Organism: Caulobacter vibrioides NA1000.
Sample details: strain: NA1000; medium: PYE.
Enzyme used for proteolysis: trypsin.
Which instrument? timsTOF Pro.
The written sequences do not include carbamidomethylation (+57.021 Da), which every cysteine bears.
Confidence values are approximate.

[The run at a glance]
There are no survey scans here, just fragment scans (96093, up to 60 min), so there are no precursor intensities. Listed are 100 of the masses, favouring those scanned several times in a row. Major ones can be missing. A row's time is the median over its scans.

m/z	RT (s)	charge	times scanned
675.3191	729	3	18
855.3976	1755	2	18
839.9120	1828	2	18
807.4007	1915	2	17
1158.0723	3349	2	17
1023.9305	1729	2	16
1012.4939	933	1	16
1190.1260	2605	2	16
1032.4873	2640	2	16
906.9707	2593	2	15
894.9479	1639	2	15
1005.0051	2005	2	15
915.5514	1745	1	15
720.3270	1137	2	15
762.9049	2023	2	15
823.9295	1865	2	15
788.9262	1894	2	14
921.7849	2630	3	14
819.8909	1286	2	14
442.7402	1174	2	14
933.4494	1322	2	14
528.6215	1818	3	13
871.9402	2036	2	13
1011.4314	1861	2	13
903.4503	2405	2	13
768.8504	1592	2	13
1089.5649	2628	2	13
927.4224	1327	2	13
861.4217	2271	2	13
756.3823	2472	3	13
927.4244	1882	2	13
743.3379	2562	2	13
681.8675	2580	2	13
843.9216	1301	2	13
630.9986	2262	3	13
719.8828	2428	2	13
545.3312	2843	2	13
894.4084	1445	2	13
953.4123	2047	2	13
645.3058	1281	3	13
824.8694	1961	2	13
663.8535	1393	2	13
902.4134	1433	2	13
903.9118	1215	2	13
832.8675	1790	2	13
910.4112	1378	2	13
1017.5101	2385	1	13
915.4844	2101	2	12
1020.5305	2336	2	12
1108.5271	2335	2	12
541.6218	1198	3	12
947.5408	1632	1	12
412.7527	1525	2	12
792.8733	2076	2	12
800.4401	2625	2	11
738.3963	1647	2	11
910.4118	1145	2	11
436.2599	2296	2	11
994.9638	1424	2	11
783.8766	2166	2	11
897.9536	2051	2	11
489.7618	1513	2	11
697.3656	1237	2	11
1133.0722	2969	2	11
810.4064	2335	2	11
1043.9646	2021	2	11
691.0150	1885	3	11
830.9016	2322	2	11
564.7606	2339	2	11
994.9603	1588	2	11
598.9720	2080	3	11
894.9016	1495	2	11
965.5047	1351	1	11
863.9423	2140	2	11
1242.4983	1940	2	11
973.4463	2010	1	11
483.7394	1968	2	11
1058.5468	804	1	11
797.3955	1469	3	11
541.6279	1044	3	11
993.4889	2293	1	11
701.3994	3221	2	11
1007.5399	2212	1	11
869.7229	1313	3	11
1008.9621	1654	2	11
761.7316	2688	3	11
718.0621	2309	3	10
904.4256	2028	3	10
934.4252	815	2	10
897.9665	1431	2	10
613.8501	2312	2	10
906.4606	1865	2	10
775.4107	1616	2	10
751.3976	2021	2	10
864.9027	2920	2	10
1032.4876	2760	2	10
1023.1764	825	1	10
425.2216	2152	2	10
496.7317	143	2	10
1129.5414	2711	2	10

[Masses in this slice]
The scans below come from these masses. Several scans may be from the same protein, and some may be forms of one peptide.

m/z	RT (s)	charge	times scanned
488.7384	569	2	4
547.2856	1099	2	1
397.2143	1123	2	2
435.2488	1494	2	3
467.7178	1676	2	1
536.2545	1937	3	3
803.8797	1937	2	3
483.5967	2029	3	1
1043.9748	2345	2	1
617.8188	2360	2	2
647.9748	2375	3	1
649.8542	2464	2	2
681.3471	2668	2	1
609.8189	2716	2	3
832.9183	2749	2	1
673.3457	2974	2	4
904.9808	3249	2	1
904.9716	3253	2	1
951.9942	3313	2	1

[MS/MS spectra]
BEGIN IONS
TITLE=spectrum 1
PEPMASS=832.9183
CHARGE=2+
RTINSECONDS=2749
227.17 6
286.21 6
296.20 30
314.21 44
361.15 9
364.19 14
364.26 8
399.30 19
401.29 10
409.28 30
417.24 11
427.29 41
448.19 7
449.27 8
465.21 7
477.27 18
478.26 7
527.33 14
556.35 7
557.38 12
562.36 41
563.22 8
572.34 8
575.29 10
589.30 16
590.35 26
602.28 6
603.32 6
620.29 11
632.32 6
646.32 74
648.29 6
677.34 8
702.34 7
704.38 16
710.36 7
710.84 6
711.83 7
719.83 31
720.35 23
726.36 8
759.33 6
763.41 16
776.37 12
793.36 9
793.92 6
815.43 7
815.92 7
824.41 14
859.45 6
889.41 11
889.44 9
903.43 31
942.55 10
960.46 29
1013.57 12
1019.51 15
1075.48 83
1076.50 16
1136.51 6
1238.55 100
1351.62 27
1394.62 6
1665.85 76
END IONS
Sequence: LLSLYN[Deamidated]GAWGGDIER
Match confidence: almost certain
Also possible: none
Matched peaks: 286.21 a3, 296.20 b3-H2O, 314.21 b3, 364.19 int SLY, 399.30 a4, 409.28 b4-H2O, 417.24 y3, 427.29 b4, 477.27 int LSLY, 562.36 a5, 572.34 b5-H2O, 589.30 y5, 590.35 b5, 646.32 y6, 710.84 y13-H2O^2, 719.83 y13^2, 776.37 y14^2, 815.43 b8-H2O, 824.41 precursor-NH3^2, 903.43 y8, 960.46 y9, 1019.51 b9, 1075.48 y10, 1238.55 y11, 1351.62 y12

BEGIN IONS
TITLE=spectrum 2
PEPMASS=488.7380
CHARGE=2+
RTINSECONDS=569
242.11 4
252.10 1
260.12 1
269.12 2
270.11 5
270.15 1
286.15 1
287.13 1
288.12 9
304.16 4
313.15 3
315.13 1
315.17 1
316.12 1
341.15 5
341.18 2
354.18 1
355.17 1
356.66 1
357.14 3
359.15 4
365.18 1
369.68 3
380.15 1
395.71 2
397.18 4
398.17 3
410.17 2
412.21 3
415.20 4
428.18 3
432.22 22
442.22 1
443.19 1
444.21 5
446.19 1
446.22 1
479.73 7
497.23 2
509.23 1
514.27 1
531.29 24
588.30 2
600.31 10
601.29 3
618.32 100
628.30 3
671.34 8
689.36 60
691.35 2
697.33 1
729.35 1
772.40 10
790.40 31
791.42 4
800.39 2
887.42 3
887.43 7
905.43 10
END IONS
Sequence: ADTASVQER
Match confidence: almost certain
Also possible: none
Matched peaks: 270.11 b3-H2O, 286.15 y2-H2O, 287.13 y2-NH3, 288.12 b3, 304.16 y2, 315.17 int SVQ, 341.15 b4-H2O, 359.15 b4, 395.71 y7^2, 415.20 y3-NH3, 428.18 b5-H2O, 432.22 y3, 444.21 y8-H2O^2, 446.19 b5, 479.73 precursor-H2O^2, 514.27 y4-NH3, 531.29 y4, 600.31 y5-H2O, 601.29 y5-NH3, 618.32 y5, 671.34 y6-H2O, 689.36 y6, 772.40 y7-H2O, 790.40 y7, 887.42 y8-H2O, 905.43 y8

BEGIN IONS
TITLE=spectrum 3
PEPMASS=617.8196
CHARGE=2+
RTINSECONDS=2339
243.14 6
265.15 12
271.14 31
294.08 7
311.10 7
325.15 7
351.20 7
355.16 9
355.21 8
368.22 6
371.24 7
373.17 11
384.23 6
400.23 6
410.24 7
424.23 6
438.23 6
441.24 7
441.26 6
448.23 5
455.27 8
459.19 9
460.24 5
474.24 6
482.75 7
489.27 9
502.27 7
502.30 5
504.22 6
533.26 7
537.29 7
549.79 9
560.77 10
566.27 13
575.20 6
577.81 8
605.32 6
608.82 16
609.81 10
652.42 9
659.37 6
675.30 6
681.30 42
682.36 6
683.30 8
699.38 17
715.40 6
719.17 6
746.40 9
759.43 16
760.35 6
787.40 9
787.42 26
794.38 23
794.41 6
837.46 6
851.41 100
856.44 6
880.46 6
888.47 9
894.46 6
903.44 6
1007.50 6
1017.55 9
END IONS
Sequence: VGNLGLDMM[Oxidation]LR
Match confidence: more likely than not
Also possible: VGNLGLDM[Oxidation]MLR [less likely]
Matched peaks for the first candidate: 243.14 a3, 271.14 b3, 371.24 y3-CH4SO, 424.23 b5-NH3, 474.24 y8-NH3^2, 482.75 y8^2, 566.27 y4, 608.82 precursor-H2O^2, 681.30 y5, 794.38 y6, 851.41 y7

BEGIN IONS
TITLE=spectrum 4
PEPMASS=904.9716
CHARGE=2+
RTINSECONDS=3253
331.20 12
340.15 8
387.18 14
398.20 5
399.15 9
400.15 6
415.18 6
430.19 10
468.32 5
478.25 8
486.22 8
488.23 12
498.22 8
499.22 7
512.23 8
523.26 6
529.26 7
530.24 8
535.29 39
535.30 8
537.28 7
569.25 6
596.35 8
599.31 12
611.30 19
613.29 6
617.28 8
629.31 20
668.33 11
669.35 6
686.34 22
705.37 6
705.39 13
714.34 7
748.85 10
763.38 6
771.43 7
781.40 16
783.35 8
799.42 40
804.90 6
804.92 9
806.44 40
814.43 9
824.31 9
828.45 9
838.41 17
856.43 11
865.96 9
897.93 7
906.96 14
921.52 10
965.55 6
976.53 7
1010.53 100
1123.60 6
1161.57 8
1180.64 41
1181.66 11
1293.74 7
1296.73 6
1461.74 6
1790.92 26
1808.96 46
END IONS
Sequence: TVADELGLGFTGLGFSPK
Match confidence: almost certain
Also possible: none
Matched peaks: 331.20 y3, 387.18 b4, 415.18 int VADE, 498.22 b5-H2O, 535.29 y5, 611.30 b6-H2O, 629.31 b6, 668.33 b7-H2O, 686.34 b7, 705.39 y7, 771.43 a8, 781.40 b8-H2O, 799.42 b8, 804.92 y16^2, 806.44 y8, 856.43 b9, 1010.53 y10, 1123.60 y11, 1161.57 b12, 1180.64 y12, 1293.74 y13

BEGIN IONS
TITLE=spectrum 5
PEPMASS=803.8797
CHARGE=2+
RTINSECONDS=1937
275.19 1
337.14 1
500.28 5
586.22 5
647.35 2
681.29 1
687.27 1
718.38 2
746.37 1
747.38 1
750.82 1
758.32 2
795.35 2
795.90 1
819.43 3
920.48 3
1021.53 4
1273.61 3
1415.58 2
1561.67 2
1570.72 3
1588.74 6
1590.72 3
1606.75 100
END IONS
Sequence: DFADHTTTAFPEVR
Match confidence: almost certain
Also possible: none
Matched peaks: 500.28 y4, 586.22 b5, 647.35 y5, 687.27 b6, 718.38 y6, 746.37 y13^2, 795.35 precursor-NH3^2, 819.43 y7, 920.48 y8, 1021.53 y9, 1273.61 y11

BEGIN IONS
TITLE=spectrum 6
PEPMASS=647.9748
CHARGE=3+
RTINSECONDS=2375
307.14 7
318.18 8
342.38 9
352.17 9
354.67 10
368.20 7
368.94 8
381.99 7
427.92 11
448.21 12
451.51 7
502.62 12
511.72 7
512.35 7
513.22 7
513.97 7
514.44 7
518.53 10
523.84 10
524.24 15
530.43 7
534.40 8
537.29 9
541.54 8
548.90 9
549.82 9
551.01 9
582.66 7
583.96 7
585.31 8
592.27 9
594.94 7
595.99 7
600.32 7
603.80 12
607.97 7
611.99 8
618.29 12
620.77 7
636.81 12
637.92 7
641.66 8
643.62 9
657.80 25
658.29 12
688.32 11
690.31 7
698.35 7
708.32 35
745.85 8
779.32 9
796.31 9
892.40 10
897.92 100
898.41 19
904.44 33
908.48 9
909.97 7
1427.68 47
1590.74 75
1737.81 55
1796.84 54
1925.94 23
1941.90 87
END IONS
Sequence: FGFYLGSHEPVPYEGDK
Match confidence: almost certain
Also possible: none
Matched peaks: 352.17 b3, 657.80 y12^2, 690.31 y6-H2O, 708.32 y6, 897.92 y16^2, 898.41 b16^2, 904.44 y8, 1427.68 y13, 1590.74 y14, 1737.81 y15, 1941.90 precursor

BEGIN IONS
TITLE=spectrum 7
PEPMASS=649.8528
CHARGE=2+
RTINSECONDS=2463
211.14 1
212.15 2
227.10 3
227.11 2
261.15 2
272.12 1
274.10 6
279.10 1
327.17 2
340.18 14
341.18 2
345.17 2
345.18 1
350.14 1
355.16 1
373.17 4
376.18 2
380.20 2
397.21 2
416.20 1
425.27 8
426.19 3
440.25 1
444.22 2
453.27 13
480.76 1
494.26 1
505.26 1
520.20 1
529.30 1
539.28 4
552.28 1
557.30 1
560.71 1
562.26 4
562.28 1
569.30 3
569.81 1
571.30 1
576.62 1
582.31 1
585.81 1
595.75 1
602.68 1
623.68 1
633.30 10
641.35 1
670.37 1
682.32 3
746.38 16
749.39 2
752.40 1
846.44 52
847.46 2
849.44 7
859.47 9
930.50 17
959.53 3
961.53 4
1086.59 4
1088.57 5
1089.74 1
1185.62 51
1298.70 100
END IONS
Sequence: LPELPGEIATMK
Match confidence: highly likely
Also possible: none
Matched peaks: 340.18 b3, 397.21 int ELPG, 453.27 b4, 494.26 int PELPG, 641.35 precursor-NH3^2, 749.39 y7, 846.44 y8, 959.53 y9, 1088.57 y10, 1185.62 y11, 1298.70 precursor

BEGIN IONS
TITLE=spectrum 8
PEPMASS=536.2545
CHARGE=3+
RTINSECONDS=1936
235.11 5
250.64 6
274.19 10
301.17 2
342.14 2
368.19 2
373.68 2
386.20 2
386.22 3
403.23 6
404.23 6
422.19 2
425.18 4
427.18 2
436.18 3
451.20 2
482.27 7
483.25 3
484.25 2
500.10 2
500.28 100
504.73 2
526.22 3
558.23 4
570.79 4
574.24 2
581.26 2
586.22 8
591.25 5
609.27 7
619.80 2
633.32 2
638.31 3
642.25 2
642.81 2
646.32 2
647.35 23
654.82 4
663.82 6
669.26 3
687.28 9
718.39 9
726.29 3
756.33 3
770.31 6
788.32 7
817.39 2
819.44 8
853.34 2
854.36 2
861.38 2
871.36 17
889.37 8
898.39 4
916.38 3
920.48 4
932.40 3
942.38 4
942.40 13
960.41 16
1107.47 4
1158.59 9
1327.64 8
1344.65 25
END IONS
The same neutral mass as scan 5, at another charge and at about the same time. Shared peaks include scan 5's b5, b6, y4, y5, y6, y7 and y8.
Sequence: DFADHTTTAFPEVR
Match confidence: almost certain
Also possible: none
Matched peaks: 235.11 a2, 250.64 y4^2, 274.19 y2, 386.20 y3-NH3, 403.23 y3, 425.18 int ADHT, 436.18 b8-H2O^2, 482.27 y4-H2O, 483.25 y4-NH3, 500.28 y4, 558.23 a5, 570.79 y10-H2O^2, 586.22 b5, 647.35 y5, 663.82 y12-H2O^2, 669.26 b6-H2O, 687.28 b6, 718.39 y6, 770.31 b7-H2O, 788.32 b7, 819.44 y7, 861.38 a8, 871.36 b8-H2O, 889.37 b8, 920.48 y8, 932.40 a9, 942.40 b9-H2O, 960.41 b9, 1107.47 b10, 1158.59 y10, 1344.65 y12

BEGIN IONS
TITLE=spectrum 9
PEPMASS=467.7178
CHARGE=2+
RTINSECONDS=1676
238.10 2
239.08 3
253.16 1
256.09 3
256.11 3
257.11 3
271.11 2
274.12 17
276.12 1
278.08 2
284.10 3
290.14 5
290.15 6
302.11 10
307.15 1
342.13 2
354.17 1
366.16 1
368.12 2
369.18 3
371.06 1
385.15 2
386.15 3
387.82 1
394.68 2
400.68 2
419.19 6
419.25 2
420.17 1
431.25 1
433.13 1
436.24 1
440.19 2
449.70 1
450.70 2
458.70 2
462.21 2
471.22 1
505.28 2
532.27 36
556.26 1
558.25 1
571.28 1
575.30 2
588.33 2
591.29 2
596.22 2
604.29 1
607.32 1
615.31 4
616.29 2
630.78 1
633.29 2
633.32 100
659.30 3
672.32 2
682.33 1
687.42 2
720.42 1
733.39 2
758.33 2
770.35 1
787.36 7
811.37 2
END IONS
Sequence: DWTLEDR
Match confidence: almost certain
Also possible: none
Matched peaks: 274.12 a2, 284.10 b2-H2O, 290.15 y2, 302.11 b2, 385.15 b3-H2O, 419.19 y3, 458.70 precursor-H2O^2, 532.27 y4, 615.31 y5-H2O, 616.29 y5-NH3, 633.32 y5

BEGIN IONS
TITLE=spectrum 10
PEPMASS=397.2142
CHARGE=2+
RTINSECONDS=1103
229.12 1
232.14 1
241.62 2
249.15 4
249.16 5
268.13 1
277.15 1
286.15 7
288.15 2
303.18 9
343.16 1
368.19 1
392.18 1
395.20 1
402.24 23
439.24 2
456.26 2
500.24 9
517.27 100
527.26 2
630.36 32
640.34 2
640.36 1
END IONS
Sequence: YIDVAGR
Match confidence: almost certain
Also possible: none
Matched peaks: 232.14 y2, 249.16 a2, 277.15 b2, 286.15 y3-NH3, 303.18 y3, 343.16 int DVAG, 392.18 b3, 402.24 y4, 500.24 y5-NH3, 517.27 y5, 630.36 y6

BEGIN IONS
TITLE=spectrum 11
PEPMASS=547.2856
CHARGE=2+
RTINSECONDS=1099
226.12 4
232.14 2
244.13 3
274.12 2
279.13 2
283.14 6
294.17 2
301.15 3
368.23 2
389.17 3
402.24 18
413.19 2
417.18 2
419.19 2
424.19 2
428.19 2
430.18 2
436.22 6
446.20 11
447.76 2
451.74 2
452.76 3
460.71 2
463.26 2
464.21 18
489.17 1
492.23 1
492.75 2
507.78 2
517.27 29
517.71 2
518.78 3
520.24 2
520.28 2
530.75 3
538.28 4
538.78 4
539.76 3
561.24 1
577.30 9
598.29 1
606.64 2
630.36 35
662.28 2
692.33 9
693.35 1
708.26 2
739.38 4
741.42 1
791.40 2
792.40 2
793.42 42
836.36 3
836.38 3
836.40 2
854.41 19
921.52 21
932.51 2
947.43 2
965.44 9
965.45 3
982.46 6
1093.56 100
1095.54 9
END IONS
Compared with scan 10, the neutral mass is about 300.14 Da heavier. Recurring here: that scan's y2, y4, y5 and y6. Moved by the same mass: that scan's b2 to 577.30 (b5 here), b3 to 692.33 (b6 here).
Sequence: GDKYIDVAGR
Match confidence: almost certain
Also possible: none
Matched peaks: 232.14 y2, 244.13 int DK, 283.14 b3-H2O, 301.15 b3, 402.24 y4, 436.22 a4, 446.20 b4-H2O, 464.21 b4, 517.27 y5, 518.78 y9^2, 520.28 int DKYI, 538.28 precursor-H2O^2, 538.78 precursor-NH3^2, 577.30 b5, 630.36 y6, 692.33 b6, 791.40 b7, 793.42 y7, 921.52 y8, 1093.56 precursor

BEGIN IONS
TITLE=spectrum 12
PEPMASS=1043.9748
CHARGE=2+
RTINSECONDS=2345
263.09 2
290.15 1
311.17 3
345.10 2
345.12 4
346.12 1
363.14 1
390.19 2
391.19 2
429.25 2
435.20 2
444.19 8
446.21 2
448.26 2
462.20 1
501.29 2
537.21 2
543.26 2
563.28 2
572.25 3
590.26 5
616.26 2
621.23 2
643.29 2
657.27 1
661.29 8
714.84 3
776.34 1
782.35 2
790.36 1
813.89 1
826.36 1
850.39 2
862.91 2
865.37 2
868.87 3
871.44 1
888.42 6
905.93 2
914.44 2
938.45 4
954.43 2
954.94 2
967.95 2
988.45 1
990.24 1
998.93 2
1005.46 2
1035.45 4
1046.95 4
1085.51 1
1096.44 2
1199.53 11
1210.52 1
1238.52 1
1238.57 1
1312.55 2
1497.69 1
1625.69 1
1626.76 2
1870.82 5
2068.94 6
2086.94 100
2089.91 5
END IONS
Sequence: TCTVQANLDFSSEADMVAK
Match confidence: highly likely
Also possible: none
Matched peaks: 345.12 b3-H2O, 363.14 b3, 444.19 b4-H2O, 448.26 y4, 462.20 b4, 563.28 y5, 572.25 b5-H2O, 590.26 b5, 643.29 b6-H2O, 661.29 b6, 850.39 y8, 862.91 y16^2, 888.42 b8, 1035.45 precursor-NH3^2, 1199.53 y11, 1497.69 y14, 2086.94 precursor

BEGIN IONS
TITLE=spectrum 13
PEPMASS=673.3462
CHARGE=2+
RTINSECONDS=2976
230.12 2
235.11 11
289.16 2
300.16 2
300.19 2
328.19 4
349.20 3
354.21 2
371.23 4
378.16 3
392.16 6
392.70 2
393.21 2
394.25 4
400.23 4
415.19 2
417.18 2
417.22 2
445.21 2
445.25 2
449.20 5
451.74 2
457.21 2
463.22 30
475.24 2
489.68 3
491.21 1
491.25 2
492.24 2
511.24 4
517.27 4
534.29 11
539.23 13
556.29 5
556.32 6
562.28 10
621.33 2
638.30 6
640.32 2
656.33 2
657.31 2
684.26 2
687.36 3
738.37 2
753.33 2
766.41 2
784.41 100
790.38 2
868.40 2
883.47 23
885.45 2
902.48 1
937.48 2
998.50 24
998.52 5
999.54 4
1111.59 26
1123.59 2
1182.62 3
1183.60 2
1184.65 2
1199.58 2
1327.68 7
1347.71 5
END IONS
Sequence: YALDVPMYFVK
Match confidence: almost certain
Also possible: none
Matched peaks: 235.11 b2, 300.16 int ALD, 392.16 int PMY, 392.70 y6^2, 445.21 b4-H2O, 463.22 b4, 491.25 y8-NH3^2, 534.29 a5, 539.23 int PMYF, 556.29 y9^2, 556.32 y4, 562.28 b5, 638.30 int PMYFV, 687.36 y5, 784.41 y6, 790.38 b7, 883.47 y7, 998.50 y8, 1111.59 y9, 1182.62 y10, 1199.58 b10

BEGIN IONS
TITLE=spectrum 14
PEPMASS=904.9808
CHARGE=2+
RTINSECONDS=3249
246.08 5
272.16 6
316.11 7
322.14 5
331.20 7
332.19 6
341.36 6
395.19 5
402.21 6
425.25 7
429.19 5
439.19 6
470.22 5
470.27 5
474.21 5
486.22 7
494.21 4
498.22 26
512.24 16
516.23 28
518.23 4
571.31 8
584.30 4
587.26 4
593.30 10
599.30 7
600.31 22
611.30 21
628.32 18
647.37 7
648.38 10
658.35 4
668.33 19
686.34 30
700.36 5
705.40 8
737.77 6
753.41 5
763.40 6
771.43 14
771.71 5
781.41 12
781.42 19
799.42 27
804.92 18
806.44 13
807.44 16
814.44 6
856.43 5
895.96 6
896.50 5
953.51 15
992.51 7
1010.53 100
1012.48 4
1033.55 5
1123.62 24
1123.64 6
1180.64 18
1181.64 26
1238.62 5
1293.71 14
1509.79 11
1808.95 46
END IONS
The same precursor as scan 4 and at about the same time. Recurring here: that scan's y3, y7, y8, y10, y11, y12, y13 and y16^2.
Sequence: TVADELGLGFTGLGFSPK
Match confidence: almost certain
Also possible: none
Matched peaks: 272.16 b3, 316.11 int ADE, 331.20 y3, 429.19 int ADEL, 498.22 b5-H2O, 516.23 b5, 611.30 b6-H2O, 647.37 y13^2, 648.38 y6, 668.33 b7-H2O, 686.34 b7, 705.40 y7, 771.43 a8, 781.41 b8-H2O, 799.42 b8, 804.92 y16^2, 806.44 y8, 856.43 b9, 895.96 precursor-H2O^2, 953.51 y9, 992.51 y10-H2O, 1010.53 y10, 1123.62 y11, 1180.64 y12, 1293.71 y13

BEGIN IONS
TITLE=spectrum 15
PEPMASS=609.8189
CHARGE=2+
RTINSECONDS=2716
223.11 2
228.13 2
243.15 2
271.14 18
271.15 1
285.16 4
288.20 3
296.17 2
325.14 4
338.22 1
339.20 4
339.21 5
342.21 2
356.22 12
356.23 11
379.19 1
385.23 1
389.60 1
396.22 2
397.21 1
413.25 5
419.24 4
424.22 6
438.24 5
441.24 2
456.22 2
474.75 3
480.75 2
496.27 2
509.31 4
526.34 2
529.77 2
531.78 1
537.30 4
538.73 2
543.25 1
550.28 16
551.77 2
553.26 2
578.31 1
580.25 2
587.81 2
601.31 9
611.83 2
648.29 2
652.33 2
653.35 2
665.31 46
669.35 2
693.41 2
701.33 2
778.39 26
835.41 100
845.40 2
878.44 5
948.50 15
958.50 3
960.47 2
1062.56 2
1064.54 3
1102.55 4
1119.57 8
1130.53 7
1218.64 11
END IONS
Sequence: VGNLGLDMMLR
Match confidence: almost certain
Also possible: none
Matched peaks: 228.13 int NL, 243.15 a3, 271.14 b3, 285.16 int GNL, 288.20 y2, 413.25 a5, 419.24 y3, 424.22 b5-NH3, 441.24 b5, 474.75 y8^2, 531.78 y9^2, 537.30 b6-NH3, 550.28 y4, 551.77 y10-NH3^2, 601.31 precursor-NH3^2, 648.29 y5-NH3, 652.33 b7-NH3, 665.31 y5, 669.35 b7, 778.39 y6, 835.41 y7, 948.50 y8, 1119.57 y10

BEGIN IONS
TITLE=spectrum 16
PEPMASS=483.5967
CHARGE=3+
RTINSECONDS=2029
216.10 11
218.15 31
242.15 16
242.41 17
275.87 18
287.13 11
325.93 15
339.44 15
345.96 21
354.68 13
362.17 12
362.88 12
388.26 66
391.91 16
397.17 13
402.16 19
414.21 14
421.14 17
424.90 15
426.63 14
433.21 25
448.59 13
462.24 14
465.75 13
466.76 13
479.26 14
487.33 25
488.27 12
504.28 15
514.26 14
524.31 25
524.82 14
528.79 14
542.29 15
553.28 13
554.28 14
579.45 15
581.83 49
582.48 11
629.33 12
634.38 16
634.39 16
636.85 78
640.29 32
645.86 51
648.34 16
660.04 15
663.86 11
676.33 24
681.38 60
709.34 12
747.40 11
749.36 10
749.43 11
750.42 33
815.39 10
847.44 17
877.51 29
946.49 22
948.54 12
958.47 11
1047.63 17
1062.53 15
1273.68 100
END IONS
Sequence: SAQDVAKDFVAVAK
Match confidence: almost certain
Also possible: none
Matched peaks: 218.15 y2, 242.15 int AVA, 287.13 b3, 362.17 int DFV, 388.26 y4, 402.16 b4, 433.21 int DFVA, 462.24 int AKDF, 487.33 y5, 524.31 y10^2, 581.83 y11^2, 634.39 y6, 636.85 y12-H2O^2, 645.86 y12^2, 681.38 y13^2, 749.43 y7, 815.39 b8, 877.51 y8, 948.54 y9, 1047.63 y10, 1273.68 y12-NH3

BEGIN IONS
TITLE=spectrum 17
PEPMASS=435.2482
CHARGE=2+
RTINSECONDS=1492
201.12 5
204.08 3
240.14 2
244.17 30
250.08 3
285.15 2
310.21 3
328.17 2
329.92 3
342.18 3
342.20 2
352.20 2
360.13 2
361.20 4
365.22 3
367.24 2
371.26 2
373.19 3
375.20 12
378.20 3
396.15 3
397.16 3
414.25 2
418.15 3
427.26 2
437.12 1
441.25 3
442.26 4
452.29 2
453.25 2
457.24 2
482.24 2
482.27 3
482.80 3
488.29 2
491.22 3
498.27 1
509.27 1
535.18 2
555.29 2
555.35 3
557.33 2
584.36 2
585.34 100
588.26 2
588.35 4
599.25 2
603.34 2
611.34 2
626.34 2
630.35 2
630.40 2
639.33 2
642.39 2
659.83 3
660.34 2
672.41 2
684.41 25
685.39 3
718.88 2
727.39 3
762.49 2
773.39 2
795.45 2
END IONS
Sequence: GQVPIMPK
Match confidence: almost certain
Also possible: none
Matched peaks: 244.17 y2, 285.15 b3, 310.21 int VPI, 375.20 y3, 488.29 y4, 585.34 y5, 626.34 b6, 684.41 y6, 795.45 y7-NH3

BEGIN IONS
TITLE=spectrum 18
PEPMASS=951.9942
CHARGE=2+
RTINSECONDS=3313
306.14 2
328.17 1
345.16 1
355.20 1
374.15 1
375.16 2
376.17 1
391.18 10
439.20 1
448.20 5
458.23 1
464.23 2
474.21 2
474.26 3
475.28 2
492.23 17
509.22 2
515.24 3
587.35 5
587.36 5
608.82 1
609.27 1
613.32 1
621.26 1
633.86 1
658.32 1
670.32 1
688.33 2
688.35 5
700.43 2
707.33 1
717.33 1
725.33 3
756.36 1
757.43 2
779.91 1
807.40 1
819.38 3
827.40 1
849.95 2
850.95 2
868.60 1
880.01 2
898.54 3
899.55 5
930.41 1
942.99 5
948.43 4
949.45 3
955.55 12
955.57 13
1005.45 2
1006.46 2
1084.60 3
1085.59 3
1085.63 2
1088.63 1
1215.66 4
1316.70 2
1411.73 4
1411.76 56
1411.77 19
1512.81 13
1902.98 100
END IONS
Sequence: FGWTPVMEGPTIIGLER
Match confidence: almost certain
Also possible: none
Matched peaks: 328.17 int PVM, 391.18 b3, 464.23 a4, 474.21 b4-H2O, 474.26 y4, 492.23 b4, 587.35 y5, 688.35 b6, 700.43 y6, 819.38 b7, 849.95 y15^2, 898.54 y8, 930.41 b8-H2O, 942.99 precursor-H2O^2, 948.43 b8, 955.55 y9, 1005.45 b9, 1006.46 b9 13C, 1084.60 y10, 1215.66 y11, 1411.73 b13-H2O, 1411.76 y13, 1512.81 y14, 1902.98 precursor

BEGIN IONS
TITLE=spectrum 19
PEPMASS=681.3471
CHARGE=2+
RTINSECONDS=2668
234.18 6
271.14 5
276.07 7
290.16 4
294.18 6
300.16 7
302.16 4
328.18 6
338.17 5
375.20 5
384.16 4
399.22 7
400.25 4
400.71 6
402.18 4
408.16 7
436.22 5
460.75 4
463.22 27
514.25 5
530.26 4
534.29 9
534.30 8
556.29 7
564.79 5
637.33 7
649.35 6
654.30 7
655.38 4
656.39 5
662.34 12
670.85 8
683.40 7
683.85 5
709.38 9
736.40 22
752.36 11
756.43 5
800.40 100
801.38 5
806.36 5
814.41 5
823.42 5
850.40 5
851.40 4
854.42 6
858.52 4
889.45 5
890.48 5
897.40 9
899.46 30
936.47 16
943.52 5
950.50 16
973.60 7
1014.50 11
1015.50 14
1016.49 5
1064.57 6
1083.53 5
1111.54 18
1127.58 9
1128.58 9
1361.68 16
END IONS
Relative to scan 13, this peptide measures about 16.00 Da heavier. Recurring here: scan 13's b4. Moved by the same mass, divided by the ion's charge: scan 13's y6 to 800.40, y6^2 to 400.71, y7 to 899.46, y8 to 1014.50, y9 to 1127.58.
Sequence: YALDVPM[Oxidation]YFVK
Match confidence: almost certain
Also possible: none
Matched peaks: 400.71 y6^2, 408.16 int PM[Oxidation]Y, 463.22 b4, 736.40 y6-CH4SO, 800.40 y6, 806.36 b7, 899.46 y7, 950.50 y8-CH4SO, 1014.50 y8, 1127.58 y9, 1128.58 y9 13C, 1361.68 precursor

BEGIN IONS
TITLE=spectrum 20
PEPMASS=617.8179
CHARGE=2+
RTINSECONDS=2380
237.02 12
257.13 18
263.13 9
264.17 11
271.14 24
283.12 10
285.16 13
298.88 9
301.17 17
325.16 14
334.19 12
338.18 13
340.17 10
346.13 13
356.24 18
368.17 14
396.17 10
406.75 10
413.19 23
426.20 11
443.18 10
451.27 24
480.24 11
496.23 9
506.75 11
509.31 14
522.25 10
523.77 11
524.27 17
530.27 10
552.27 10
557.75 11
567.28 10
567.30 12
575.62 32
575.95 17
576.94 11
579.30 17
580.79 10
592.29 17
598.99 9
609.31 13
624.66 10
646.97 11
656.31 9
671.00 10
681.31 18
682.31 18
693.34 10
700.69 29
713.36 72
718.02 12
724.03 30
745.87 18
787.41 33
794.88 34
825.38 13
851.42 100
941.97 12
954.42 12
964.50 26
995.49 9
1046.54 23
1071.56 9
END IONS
Sequence: VGNLGLDMM[Oxidation]LR
Match confidence: about even
Also possible: VGNLGLDM[Oxidation]MLR [about even]
Matched peaks for the first candidate: 271.14 b3, 426.20 y7^2, 609.31 precursor-NH3^2, 681.31 y5, 851.42 y7, 964.50 y8, 1071.56 y10-CH4SO

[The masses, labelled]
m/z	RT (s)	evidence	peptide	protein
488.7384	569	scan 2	ADTASVQER	Glutamate--cysteine ligase (A0A0H3CDJ0)
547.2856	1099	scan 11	GDKYIDVAGR	Glutamate--cysteine ligase (A0A0H3CDJ0)
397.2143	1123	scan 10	YIDVAGR	Glutamate--cysteine ligase (A0A0H3CDJ0)
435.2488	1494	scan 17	GQVPIMPK	Glutamate--cysteine ligase (A0A0H3CDJ0)
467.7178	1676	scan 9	DWTLEDR	Glutamate--cysteine ligase (A0A0H3CDJ0)
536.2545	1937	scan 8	DFADHTTTAFPEVR	Glutamate--cysteine ligase (A0A0H3CDJ0)
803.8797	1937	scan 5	DFADHTTTAFPEVR	Glutamate--cysteine ligase (A0A0H3CDJ0)
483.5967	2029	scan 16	SAQDVAKDFVAVAK	Glutamate--cysteine ligase (A0A0H3CDJ0)
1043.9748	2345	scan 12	TCTVQANLDFSSEADMVAK	Glutamate--cysteine ligase (A0A0H3CDJ0)
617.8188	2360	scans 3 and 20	VGNLGLDMM[Oxidation]LR (site uncertain)	Glutamate--cysteine ligase (A0A0H3CDJ0)
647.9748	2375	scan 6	FGFYLGSHEPVPYEGDK	Glutamate--cysteine ligase (A0A0H3CDJ0)
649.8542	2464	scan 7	LPELPGEIATMK	Glutamate--cysteine ligase (A0A0H3CDJ0)
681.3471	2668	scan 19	YALDVPM[Oxidation]YFVK	Glutamate--cysteine ligase (A0A0H3CDJ0)
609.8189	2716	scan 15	VGNLGLDMMLR	Glutamate--cysteine ligase (A0A0H3CDJ0)
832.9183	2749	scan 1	LLSLYN[Deamidated]GAWGGDIER	Glutamate--cysteine ligase (A0A0H3CDJ0)
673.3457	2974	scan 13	YALDVPMYFVK	Glutamate--cysteine ligase (A0A0H3CDJ0)
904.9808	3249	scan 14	TVADELGLGFTGLGFSPK	Glutamate--cysteine ligase (A0A0H3CDJ0)
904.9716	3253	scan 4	TVADELGLGFTGLGFSPK	Glutamate--cysteine ligase (A0A0H3CDJ0)
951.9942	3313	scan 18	FGWTPVMEGPTIIGLER	Glutamate--cysteine ligase (A0A0H3CDJ0)

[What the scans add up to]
- Scans 1, 2, 3, 4, 5, 6, 7, 8, 9, 10, 11, 12, 13, 14, 15, 16, 17, 18, 19 and 20: 15 peptides of Glutamate--cysteine ligase (CCNA_03527, A0A0H3CDJ0). These scans cover residues 2-10, 40-56, 68-84, 123-140, 144-151, 164-193, 256-266, 268-277, 287-312, 356-362, 382-395 and 432-446 of its 453 residues.